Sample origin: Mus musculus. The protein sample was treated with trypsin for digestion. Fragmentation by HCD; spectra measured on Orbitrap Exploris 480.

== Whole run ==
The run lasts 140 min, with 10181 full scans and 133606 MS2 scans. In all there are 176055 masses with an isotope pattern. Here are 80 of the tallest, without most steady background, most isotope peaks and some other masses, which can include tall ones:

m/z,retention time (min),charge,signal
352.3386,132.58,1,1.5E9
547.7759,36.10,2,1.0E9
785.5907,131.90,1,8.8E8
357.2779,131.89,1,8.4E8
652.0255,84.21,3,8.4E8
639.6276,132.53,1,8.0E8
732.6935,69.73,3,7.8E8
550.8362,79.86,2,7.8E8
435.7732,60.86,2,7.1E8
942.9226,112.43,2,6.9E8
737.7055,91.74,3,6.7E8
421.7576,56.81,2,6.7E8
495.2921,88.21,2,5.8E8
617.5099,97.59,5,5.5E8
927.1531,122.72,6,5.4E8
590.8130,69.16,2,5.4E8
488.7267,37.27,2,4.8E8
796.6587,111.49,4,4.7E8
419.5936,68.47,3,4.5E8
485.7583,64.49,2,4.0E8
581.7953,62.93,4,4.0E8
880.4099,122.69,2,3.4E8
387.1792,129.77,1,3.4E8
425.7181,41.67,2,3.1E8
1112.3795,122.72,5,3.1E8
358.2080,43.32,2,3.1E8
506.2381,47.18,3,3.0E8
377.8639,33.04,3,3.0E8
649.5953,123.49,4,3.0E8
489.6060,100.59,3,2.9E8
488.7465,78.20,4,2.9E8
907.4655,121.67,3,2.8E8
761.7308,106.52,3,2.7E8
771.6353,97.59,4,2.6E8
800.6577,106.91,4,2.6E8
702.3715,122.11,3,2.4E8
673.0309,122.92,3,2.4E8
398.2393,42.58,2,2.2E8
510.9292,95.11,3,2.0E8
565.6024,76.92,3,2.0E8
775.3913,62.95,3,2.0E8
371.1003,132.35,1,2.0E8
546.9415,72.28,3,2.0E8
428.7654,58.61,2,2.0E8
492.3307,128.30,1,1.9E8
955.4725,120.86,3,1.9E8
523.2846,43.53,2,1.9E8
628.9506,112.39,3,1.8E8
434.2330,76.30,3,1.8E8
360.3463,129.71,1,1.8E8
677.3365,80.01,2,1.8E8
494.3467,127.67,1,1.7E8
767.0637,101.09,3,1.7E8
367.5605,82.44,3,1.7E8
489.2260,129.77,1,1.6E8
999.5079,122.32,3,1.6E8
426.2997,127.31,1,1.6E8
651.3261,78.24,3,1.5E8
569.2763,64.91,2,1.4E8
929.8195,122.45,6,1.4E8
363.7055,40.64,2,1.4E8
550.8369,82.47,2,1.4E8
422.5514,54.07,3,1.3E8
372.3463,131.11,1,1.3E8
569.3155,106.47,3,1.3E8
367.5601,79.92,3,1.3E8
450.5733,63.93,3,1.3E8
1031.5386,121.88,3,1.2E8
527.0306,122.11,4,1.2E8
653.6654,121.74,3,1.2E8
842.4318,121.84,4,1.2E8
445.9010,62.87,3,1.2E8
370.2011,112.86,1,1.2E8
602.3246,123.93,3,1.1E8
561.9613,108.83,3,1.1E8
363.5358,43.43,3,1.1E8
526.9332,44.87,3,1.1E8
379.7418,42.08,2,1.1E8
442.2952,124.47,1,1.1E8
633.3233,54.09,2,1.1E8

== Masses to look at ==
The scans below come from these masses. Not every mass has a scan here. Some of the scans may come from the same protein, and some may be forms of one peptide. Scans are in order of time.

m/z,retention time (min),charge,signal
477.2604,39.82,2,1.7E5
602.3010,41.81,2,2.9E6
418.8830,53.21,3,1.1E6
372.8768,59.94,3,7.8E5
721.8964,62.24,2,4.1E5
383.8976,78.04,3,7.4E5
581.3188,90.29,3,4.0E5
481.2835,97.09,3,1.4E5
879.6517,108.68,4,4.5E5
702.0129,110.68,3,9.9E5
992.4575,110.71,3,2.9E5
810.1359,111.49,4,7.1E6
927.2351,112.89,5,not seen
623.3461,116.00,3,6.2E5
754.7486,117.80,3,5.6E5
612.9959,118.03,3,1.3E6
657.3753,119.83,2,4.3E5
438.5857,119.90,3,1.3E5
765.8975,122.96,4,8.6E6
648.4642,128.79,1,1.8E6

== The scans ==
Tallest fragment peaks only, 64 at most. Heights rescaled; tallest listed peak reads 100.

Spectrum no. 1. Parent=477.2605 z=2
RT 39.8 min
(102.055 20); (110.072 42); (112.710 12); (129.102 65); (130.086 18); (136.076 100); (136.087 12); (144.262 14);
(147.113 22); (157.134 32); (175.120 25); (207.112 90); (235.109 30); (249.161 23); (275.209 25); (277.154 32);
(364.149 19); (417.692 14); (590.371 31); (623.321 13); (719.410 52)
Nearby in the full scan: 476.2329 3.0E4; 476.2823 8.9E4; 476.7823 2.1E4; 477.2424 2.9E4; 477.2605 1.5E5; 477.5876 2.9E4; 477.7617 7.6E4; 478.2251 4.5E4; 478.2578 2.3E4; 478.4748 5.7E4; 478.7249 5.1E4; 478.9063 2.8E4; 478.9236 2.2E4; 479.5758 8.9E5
Peak annotations:
- y1 +K, 147.113
- y2 +K, 275.209
- y5 +MAL, 590.371
- y6 +E, 719.410
- b2 +AY, 235.109
- b3 +E, 364.149
- y1-H2O, 129.102
- y1-NH3, 130.086
- a2, 207.112
- Imm-E, 102.055
- Imm-Y, 136.076
Sequence: AYEMALKK
Match probability: 0.98
From: Glycolipid transfer protein (Gltp, Q9JL62)

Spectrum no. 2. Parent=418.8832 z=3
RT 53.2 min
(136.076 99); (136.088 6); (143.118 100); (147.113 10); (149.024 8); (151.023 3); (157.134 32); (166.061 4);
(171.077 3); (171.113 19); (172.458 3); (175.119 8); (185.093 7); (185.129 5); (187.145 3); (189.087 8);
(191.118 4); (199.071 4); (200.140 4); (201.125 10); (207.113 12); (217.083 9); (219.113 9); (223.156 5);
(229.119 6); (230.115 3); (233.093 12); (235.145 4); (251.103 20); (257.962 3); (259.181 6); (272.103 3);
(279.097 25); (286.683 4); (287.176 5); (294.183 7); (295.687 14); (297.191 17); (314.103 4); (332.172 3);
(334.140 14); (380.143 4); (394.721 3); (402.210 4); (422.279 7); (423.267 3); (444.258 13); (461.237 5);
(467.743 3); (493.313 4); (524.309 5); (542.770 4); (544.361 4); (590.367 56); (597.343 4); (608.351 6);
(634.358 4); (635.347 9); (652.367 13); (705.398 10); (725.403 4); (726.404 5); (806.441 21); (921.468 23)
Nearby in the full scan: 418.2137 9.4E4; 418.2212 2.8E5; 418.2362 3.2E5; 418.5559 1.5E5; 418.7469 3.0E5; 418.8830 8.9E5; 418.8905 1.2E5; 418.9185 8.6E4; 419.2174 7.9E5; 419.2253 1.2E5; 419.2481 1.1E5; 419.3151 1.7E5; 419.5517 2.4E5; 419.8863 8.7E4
Peak annotations:
- y1 +K, 147.113
- y2 +F, 294.183
- y3 +K, 422.279
- y4 +A, 493.313
- y5 +P, 590.367
- y5^2, 295.687
- y6 +D, 705.398
- y7 +T, 806.441
- y8 +D, 921.468
- y8^2, 461.237
- y9^2 +Y, 542.770
- b2 +AV, 171.113
- y5-NH3^2, 287.176
- y7-H2O^2, 394.721
- a2, 143.118
- int DT-CO, 189.087
- int DT-H2O, 199.071
- int AK, 200.140
- int DT, 217.083
- int YD-CO, 251.103
- int YD, 279.097
- int PAK, 297.191
- int YDT, 380.143
- int PAKF, 444.258
- Imm-Y, 136.076
Sequence: AVYDTDPAKFK
Match probability: 0.99
From: Glycolipid transfer protein (Gltp, Q9JL62)

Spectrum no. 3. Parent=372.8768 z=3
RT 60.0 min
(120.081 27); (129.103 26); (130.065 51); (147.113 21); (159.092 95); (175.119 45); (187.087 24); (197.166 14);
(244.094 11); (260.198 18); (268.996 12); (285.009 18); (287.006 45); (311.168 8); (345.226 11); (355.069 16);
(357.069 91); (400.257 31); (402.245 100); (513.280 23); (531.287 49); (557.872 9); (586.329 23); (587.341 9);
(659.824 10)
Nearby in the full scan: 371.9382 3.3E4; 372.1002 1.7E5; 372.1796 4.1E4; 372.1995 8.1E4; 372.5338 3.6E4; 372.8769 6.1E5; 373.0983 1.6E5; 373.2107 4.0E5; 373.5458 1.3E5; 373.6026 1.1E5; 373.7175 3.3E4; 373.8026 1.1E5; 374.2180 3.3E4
Peak annotations:
- y1 +R, 175.119
- y3 +GI, 345.226
- y4 +G, 402.245
- y5 +E, 531.287
- y8^3 +TLW, 311.168
- b4, 400.257
- b5 +W, 586.329
- y5-H2O, 513.280
- int EGG, 244.094
- Imm-W, 159.092
Sequence: KGTLWEGGIR
Match probability: 0.99
From: Arylsulfatase B (Arsb, P50429)

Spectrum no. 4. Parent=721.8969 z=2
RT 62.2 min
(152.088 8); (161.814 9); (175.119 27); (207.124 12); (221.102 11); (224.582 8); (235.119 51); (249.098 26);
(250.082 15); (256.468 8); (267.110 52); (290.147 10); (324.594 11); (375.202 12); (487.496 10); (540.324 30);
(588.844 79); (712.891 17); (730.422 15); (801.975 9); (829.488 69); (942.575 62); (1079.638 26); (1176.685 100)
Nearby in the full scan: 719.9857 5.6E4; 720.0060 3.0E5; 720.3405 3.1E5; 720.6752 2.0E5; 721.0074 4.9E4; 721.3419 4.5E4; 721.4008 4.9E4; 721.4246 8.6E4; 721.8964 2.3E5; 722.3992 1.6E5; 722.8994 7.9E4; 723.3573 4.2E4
Peak annotations:
- y1 +R, 175.119
- y6, 730.422
- y7 +V, 829.488
- y8 +I, 942.575
- y9 +H, 1079.638
- y9^2, 540.324
- y10 +P, 1176.685
- y10^2, 588.844
- b2 +EH, 267.110
- b2-H2O, 249.098
- prec-H2O^2, 712.891
- int HP-CO, 207.124
- int HP, 235.119
Sequence: EHPHIVQNLLSR
Match probability: 0.99
From: Arylsulfatase B (Arsb, P50429)

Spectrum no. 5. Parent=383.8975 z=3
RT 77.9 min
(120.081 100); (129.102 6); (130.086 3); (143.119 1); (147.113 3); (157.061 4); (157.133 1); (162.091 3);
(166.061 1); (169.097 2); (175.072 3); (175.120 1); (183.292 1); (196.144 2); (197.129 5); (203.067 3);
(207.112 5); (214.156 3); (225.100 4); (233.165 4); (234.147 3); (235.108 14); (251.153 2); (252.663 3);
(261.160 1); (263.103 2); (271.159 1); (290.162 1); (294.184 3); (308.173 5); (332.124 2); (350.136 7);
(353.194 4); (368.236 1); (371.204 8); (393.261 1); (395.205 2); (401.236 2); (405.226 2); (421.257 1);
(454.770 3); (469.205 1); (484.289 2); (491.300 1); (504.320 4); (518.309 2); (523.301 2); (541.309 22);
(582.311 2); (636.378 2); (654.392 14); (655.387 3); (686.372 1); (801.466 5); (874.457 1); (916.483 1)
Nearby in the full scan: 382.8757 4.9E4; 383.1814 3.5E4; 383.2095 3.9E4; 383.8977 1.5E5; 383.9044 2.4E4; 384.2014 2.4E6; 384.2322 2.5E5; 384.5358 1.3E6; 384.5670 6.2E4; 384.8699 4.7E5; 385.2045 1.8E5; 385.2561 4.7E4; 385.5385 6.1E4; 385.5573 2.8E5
Peak annotations:
- y1 +K, 147.113
- y2 +F, 294.184
- y4 +PL, 504.320
- y4^2, 252.663
- y8^2, 454.770
- y1-H2O, 129.102
- y1-NH3, 130.086
- b5-H2O, 491.300
- a2, 214.156
- int PA, 169.097
- int LF-CO, 233.165
- int LF, 261.160
- int AVH, 308.173
- int PAVH, 405.226
- Imm-F, 120.081
Sequence: QLPAVHPLFK
Match probability: 0.90
From: Polyunsaturated fatty acid 5-lipoxygenase (Alox5, P48999)
Another precursor seems to contribute: FSDFLGLHSK, 3+, precursor 384.20. Ions: y2 234.147, b2 235.108, b3 350.136, y3 371.204, y4 484.289, y5 541.309, y6 654.392, y7 801.466

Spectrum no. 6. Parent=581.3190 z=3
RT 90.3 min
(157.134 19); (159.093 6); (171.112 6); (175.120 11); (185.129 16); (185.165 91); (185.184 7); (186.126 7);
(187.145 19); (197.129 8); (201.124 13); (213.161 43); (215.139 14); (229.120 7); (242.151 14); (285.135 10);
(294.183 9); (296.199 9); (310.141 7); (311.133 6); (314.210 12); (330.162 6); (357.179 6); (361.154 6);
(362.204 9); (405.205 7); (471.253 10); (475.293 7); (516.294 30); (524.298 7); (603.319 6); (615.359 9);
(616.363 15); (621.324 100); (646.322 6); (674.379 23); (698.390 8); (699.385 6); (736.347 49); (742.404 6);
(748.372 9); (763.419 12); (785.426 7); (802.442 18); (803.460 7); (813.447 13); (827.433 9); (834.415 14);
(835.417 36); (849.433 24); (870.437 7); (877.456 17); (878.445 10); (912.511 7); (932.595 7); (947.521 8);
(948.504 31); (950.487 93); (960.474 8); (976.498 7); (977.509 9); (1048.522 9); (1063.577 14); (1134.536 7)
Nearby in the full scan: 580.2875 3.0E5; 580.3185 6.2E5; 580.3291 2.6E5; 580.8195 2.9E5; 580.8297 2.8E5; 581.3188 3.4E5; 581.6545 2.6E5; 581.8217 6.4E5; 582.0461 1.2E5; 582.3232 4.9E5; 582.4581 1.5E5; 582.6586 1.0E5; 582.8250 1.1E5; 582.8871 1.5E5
Peak annotations:
- y3 +SQK, 362.204
- y4 +L, 475.293
- y6 +AQ, 674.379
- y7 +Q, 802.442
- b2 +LQ, 242.151
- b4 +TQ, 471.253
- b6 +LN, 698.390
- b7 +E, 827.433
- y7-NH3, 785.426
- y13-NH3^2, 742.404
Sequence: LQTQLNELQAQLSQK
Match probability: 0.90
From: Nuclear mitotic apparatus protein 1 (Numa1, E9Q7G0)

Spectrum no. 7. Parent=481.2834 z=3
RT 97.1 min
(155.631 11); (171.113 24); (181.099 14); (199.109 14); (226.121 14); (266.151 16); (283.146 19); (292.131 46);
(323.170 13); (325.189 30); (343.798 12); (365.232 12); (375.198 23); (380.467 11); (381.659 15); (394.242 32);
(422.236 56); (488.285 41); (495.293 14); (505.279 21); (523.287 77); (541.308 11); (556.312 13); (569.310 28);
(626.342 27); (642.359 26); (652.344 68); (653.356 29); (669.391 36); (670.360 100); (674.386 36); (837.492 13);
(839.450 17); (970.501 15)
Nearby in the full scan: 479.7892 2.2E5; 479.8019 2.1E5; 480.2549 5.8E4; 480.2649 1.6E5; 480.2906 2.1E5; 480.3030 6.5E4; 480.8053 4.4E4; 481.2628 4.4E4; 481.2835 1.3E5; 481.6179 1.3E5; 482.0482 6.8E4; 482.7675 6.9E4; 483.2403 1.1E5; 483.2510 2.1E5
Peak annotations:
- y3 +AER, 375.198
- y4 +I, 488.285
- y6 +SV, 674.386
- b5, 556.312
- b6 +I, 669.391
- b2-NH3, 226.121
- b8-H2O, 837.492
Sequence: KNLEAIVSVIAER
Match probability: 0.90
From: Polyunsaturated fatty acid 5-lipoxygenase (Alox5, P48999)

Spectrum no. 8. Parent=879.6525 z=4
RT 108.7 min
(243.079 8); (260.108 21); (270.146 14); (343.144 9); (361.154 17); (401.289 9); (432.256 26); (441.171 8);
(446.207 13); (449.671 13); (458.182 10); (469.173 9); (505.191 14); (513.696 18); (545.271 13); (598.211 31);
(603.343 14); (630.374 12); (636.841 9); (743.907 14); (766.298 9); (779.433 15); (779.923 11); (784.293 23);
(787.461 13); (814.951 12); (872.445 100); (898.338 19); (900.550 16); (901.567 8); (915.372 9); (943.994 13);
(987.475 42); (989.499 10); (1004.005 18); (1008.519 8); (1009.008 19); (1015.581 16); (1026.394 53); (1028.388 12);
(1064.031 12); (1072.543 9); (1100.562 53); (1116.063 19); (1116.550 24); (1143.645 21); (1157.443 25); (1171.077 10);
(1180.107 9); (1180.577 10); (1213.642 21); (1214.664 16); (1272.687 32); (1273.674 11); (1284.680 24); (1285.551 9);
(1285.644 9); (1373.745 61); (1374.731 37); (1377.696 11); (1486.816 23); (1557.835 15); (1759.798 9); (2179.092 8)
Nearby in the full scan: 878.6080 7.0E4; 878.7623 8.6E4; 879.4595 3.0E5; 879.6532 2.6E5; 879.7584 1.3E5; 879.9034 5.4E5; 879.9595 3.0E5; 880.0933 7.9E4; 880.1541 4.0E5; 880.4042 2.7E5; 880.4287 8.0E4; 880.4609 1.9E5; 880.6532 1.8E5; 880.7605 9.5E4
Peak annotations:
- y3 +KER, 432.256
- y6 +ELI, 787.461
- y7 +L, 900.550
- y8 +D, 1015.581
- y9 +Q, 1143.645
- y10 +E, 1272.687
- y10^2, 636.841
- y11 +T, 1373.745
- y12 +I, 1486.816
- y12^2, 743.907
- y13 +A, 1557.835
- y13^2, 779.433
- y14^2 +A, 814.951
- y16^2 +EE, 943.994
- y17^2 +E, 1008.519
- y18^2 +Q, 1072.543
- y19^2 +S, 1116.063
- y20^2 +Q, 1180.107
- b4, 469.173
- b5 +E, 598.211
- b6 +W, 784.293
- b7 +N, 898.338
- b7^2, 449.671
- b8 +Q, 1026.394
- b8^2, 513.696
- b9 +M, 1157.443
- y18-NH3^2, 1064.031
- y20-H2O^2, 1171.077
- b8-NH3^2, 505.191
- a4, 441.171
- int QM, 260.108
Sequence: DSHEEWNQMQSQEEEAAITEQDLELIKER
Match probability: 0.99
From: Syntaxin-12 (Stx12, Q9ER00)

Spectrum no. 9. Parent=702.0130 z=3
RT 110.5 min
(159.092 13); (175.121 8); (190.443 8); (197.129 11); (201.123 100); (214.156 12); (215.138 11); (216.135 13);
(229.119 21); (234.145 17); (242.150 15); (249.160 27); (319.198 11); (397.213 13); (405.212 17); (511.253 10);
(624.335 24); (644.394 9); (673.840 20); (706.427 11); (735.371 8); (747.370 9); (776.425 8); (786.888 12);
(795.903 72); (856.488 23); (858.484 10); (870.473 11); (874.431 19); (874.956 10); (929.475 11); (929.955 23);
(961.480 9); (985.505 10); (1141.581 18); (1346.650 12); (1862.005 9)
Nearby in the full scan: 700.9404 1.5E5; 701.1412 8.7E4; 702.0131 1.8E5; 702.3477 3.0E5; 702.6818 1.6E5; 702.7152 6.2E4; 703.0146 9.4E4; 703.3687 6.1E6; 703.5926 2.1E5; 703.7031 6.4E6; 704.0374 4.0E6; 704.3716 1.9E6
Peak annotations:
- y2 +SK, 234.145
- y3 +Y, 397.213
- y4 +N, 511.253
- y5 +L, 624.335
- y7 +FV, 870.473
- y8 +D, 985.505
- y10 +GV, 1141.581
- y15^2, 874.431
- b2 +DI, 229.119
- y2-H2O, 216.135
- y16-NH3^2, 929.955
- a2, 201.123
- int IQ-CO, 214.156
- int IQ, 242.150
Sequence: DIQFDSEKGVDFVLNYSK
Match probability: 0.99
From: Polyunsaturated fatty acid 5-lipoxygenase (Alox5, P48999)

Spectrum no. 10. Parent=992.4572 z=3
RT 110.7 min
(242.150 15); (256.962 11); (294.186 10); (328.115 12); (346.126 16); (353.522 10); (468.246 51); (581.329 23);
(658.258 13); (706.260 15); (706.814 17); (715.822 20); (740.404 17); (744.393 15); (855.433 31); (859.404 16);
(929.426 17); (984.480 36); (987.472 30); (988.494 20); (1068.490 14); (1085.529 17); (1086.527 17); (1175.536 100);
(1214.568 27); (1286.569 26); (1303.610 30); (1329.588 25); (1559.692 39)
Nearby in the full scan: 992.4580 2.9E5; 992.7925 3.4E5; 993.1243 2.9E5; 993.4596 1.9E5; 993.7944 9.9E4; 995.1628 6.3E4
Peak annotations:
- y2 +FK, 294.186
- y4 +SS, 468.246
- y5 +L, 581.329
- y6 +Y, 744.393
- y8 +NE, 987.472
- y10 +GM, 1175.536
- y11 +Q, 1303.610
- b6, 740.404
- b7 +D, 855.433
- b8 +E, 984.480
- b9 +T, 1085.529
- b10 +E, 1214.568
- b11 +D, 1329.588
- b12^2 +T, 715.822
- b13 +E, 1559.692
- b16^2 +LQG, 929.426
- y11-NH3, 1286.569
- b9-NH3, 1068.490
- b12-H2O^2, 706.814
- int LQ, 242.150
- int DET-H2O, 328.115
- int DET, 346.126
- b9+i, 1086.527
Sequence: LLDRNQDETEDTELQGMNEYLSSFK
Match probability: 0.99
From: Chromodomain-helicase-DNA-binding protein 4 (Chd4, Q6PDQ2)

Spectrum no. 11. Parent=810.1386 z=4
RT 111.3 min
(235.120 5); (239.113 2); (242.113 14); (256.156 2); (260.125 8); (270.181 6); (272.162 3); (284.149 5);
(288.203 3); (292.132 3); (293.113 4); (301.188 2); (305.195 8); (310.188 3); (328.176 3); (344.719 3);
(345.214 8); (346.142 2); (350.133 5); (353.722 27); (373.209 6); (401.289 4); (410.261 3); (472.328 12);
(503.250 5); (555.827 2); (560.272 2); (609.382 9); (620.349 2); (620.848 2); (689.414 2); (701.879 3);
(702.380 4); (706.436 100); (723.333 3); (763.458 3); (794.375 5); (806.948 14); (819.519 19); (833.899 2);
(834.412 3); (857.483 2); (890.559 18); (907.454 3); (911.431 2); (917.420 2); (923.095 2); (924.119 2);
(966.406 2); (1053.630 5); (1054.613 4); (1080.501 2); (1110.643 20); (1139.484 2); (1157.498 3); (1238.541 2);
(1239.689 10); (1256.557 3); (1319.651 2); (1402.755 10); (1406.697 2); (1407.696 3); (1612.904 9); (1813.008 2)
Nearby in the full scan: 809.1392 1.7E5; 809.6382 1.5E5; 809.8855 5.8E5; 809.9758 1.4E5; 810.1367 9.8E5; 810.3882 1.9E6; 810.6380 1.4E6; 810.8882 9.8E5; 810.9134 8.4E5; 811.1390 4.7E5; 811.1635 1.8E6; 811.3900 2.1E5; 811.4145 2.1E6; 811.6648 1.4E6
Peak annotations: -
Sequence: unknown

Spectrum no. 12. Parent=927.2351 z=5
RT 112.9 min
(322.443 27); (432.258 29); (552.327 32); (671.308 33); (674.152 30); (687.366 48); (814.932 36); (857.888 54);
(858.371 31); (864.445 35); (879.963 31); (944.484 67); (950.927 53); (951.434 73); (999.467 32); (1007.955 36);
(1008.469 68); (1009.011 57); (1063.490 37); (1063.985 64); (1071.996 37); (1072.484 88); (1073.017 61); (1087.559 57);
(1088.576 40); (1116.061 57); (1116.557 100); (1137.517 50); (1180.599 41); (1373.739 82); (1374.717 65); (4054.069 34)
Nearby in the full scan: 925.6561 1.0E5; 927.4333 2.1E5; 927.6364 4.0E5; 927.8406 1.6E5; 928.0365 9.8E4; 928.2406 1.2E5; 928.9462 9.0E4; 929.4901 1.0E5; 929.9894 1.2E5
Relative to scan 8, the neutral mass is about 1116.56 Da heavier. The peaks in common include that scan's y3, y11 and y19^2. Shifted by that mass, divided by the ion's charge: that scan's b7^2 to 1007.955 (b16^2 here), b8^2 to 1071.996 (b17^2 here).
Peak annotations:
- y3 +KER, 432.258
- y11, 1373.739
- y11^2, 687.366
- y14^2 +AAI, 814.932
- y19^2, 1116.061
- b5, 671.308
- b14^2, 857.888
- b15^2 +W, 950.927
- b16^2 +N, 1007.955
- b17^2 +Q, 1071.996
- b18^2 +M, 1137.517
- b15^2+i, 951.434
- y19^2+i, 1116.557
Sequence: QREEQLVSFDSHEEWNQMQSQEEEAAITEQDLELIKER
Match probability: 0.90
From: Syntaxin-12 (Stx12, Q9ER00)

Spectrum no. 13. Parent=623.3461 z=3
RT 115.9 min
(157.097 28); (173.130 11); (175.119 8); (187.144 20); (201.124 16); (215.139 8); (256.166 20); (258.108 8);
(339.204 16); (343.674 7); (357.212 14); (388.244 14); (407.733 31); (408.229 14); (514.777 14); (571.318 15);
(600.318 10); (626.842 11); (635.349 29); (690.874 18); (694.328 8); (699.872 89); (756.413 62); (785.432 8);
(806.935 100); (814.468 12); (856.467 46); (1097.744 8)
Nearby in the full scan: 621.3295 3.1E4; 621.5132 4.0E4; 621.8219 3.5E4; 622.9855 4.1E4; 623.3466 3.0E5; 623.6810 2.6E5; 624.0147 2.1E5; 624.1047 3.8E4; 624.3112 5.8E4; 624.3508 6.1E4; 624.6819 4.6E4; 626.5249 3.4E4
Peak annotations:
- y1 +R, 175.119
- y3 +RG, 388.244
- y5 +PD, 600.318
- y7^2 +TL, 407.733
- y9^2 +VD, 514.777
- y10^2 +I, 571.318
- y11^2 +Q, 635.349
- y12^2 +E, 699.872
- y13^2 +I, 756.413
- y14^2 +T, 806.935
- y15^2 +V, 856.467
- b2 +GV, 157.097
- b3 +V, 256.166
- b4 +T, 357.212
- y11-NH3^2, 626.842
- y12-H2O^2, 690.874
- b4-H2O, 339.204
- int VT-CO, 173.130
- int TI-CO, 187.144
- int VT, 201.124
- int TI, 215.139
- int EQ, 258.108
Sequence: GVVTIEQIVDTLPDRGR
Match probability: 0.99
From: Polyunsaturated fatty acid 5-lipoxygenase (Alox5, P48999)

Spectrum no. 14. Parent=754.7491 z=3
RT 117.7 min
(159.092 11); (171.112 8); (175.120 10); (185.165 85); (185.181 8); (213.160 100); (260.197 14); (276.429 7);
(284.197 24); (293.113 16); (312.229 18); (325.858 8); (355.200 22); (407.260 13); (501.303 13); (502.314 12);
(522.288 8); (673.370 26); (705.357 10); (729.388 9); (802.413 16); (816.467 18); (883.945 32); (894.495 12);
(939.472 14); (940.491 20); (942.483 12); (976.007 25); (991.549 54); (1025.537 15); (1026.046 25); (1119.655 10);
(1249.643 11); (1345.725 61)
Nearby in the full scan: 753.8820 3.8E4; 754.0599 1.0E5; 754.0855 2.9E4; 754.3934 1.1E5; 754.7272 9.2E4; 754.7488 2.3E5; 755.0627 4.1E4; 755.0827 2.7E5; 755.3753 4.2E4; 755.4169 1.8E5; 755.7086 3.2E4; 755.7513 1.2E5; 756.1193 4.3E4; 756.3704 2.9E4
Peak annotations:
- y2 +LK, 260.197
- y3 +F, 407.260
- y4 +D, 522.288
- y8, 894.495
- y9 +P, 991.549
- y10 +K, 1119.655
- y12 +PE, 1345.725
- y12^2, 673.370
- y14^2 +EE, 802.413
- y15^2 +Y, 883.945
- y16^2 +L, 940.491
- y17^2 +A, 976.007
- y18^2 +V, 1025.537
- b2 +VL, 213.160
- b3 +V, 312.229
- y13-NH3^2, 729.388
- a2, 185.165
- int VA, 171.112
- int LVA, 284.197
- int YE, 293.113
- int PEK, 355.200
- y18^2+i, 1026.046
Sequence: VLVALYEEPEKPTSALDFLK
Match probability: 0.99
From: c-Myc-binding protein (Mycbp, Q9EQS3)

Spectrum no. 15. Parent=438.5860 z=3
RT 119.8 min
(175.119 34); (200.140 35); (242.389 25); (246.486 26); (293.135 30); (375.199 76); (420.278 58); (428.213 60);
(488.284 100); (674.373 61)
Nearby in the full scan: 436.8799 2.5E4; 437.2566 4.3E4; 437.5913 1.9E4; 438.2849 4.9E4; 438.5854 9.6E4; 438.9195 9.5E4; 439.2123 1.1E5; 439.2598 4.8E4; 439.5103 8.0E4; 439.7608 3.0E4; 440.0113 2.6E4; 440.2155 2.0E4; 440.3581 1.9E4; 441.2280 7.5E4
Relative to scan 7, this peptide measures about 128.09 Da lighter. Shared peaks include scan 7's y3 and y4. Shifted by that mass: that scan's b5 to 428.213 (b4 here).
Peak annotations:
- y1 +R, 175.119
- y3 +AE, 375.199
- y4 +I, 488.284
- b4, 428.213
- a2, 200.140
Sequence: NLEAIVSVIAER
Match probability: 0.90
From: Polyunsaturated fatty acid 5-lipoxygenase (Alox5, P48999)

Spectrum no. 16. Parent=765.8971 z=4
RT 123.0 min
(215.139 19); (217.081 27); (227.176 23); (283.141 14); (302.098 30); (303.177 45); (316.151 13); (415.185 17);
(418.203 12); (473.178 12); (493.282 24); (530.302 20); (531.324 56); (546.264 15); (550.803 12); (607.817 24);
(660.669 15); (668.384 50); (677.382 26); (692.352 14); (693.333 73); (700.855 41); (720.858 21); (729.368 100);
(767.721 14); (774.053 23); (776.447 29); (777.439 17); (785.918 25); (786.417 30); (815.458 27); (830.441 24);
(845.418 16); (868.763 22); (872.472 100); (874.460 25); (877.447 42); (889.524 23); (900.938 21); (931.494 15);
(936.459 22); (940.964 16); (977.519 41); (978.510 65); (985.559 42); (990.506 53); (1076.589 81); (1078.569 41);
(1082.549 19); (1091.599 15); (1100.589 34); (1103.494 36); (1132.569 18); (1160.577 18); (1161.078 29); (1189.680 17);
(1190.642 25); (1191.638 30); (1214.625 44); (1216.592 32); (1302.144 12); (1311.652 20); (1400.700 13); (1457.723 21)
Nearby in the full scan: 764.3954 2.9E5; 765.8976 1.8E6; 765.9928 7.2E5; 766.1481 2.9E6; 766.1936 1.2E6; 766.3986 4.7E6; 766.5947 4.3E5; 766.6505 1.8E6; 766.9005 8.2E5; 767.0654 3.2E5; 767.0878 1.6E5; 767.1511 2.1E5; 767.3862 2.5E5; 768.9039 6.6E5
Peak annotations:
- y5, 531.324
- y6 +H, 668.384
- y7 +F, 815.458
- y8 +G, 872.472
- y9 +L, 985.559
- y9^2, 493.282
- y10 +D, 1100.589
- y10^2, 550.803
- y11 +N, 1214.625
- y11^2, 607.817
- y12 +W, 1400.700
- y12^2, 700.855
- y13 +G, 1457.723
- y13^2, 729.368
- y14^2 +L, 785.918
- y16^2 +DD, 900.938
- y17^2 +A, 936.459
- b8, 830.441
- b9 +F, 977.519
- b10 +V, 1076.589
- b11 +L, 1189.680
- y12-NH3^2, 692.352
- y13-NH3^2, 720.858
- b3-H2O, 283.141
- int ADD, 302.098
- int LADD, 415.185
- int GWND, 473.178
- int PPHVVF, 677.382
- y14^2+i, 786.417
Sequence: ATQPPHVVFVLADDLGWNDLGFHGSVIR
Match probability: 0.99
From: Arylsulfatase B (Arsb, P50429)

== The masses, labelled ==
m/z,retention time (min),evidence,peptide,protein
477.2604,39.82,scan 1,AYEMALKK,Gltp
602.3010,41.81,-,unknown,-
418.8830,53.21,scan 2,AVYDTDPAKFK,Gltp
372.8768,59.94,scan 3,KGTLWEGGIR,Arsb
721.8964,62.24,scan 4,EHPHIVQNLLSR,Arsb
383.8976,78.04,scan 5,QLPAVHPLFK,Alox5
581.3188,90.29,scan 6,LQTQLNELQAQLSQK,Numa1
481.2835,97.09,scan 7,KNLEAIVSVIAER,Alox5
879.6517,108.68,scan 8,DSHEEWNQMQSQEEEAAITEQDLELIKER,Stx12
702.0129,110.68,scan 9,DIQFDSEKGVDFVLNYSK,Alox5
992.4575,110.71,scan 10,LLDRNQDETEDTELQGMNEYLSSFK,Chd4
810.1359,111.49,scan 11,unknown,-
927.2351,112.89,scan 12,QREEQLVSFDSHEEWNQMQSQEEEAAITEQDLELIKER,Stx12
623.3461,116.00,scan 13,GVVTIEQIVDTLPDRGR,Alox5
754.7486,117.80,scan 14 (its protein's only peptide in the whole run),VLVALYEEPEKPTSALDFLK,Mycbp (rests on one peptide)
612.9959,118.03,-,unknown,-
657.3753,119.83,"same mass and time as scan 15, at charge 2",NLEAIVSVIAER,Alox5
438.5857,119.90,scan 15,NLEAIVSVIAER,Alox5
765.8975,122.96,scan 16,ATQPPHVVFVLADDLGWNDLGFHGSVIR,Arsb
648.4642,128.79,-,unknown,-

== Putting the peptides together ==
- Scans 1 and 2: 2 peptides of Glycolipid transfer protein (Gltp, Q9JL62). These scans cover residues 58-68 and 131-138 of its 209 residues.
- Scans 3, 4 and 16: 3 peptides of Arylsulfatase B (Arsb, P50429). These scans cover residues 42-69, 319-328 and 491-502 of its 534 residues.
- Scans 5, 7, 9, 13 and 15: 5 peptides of Polyunsaturated fatty acid 5-lipoxygenase (Alox5, P48999). These scans cover residues 167-184, 386-395, 581-597 and 640-652 of its 674 residues.
- Scans 8 and 12: 2 peptides of Syntaxin-12 (Stx12, Q9ER00). These scans cover residues 147-184 of its 274 residues.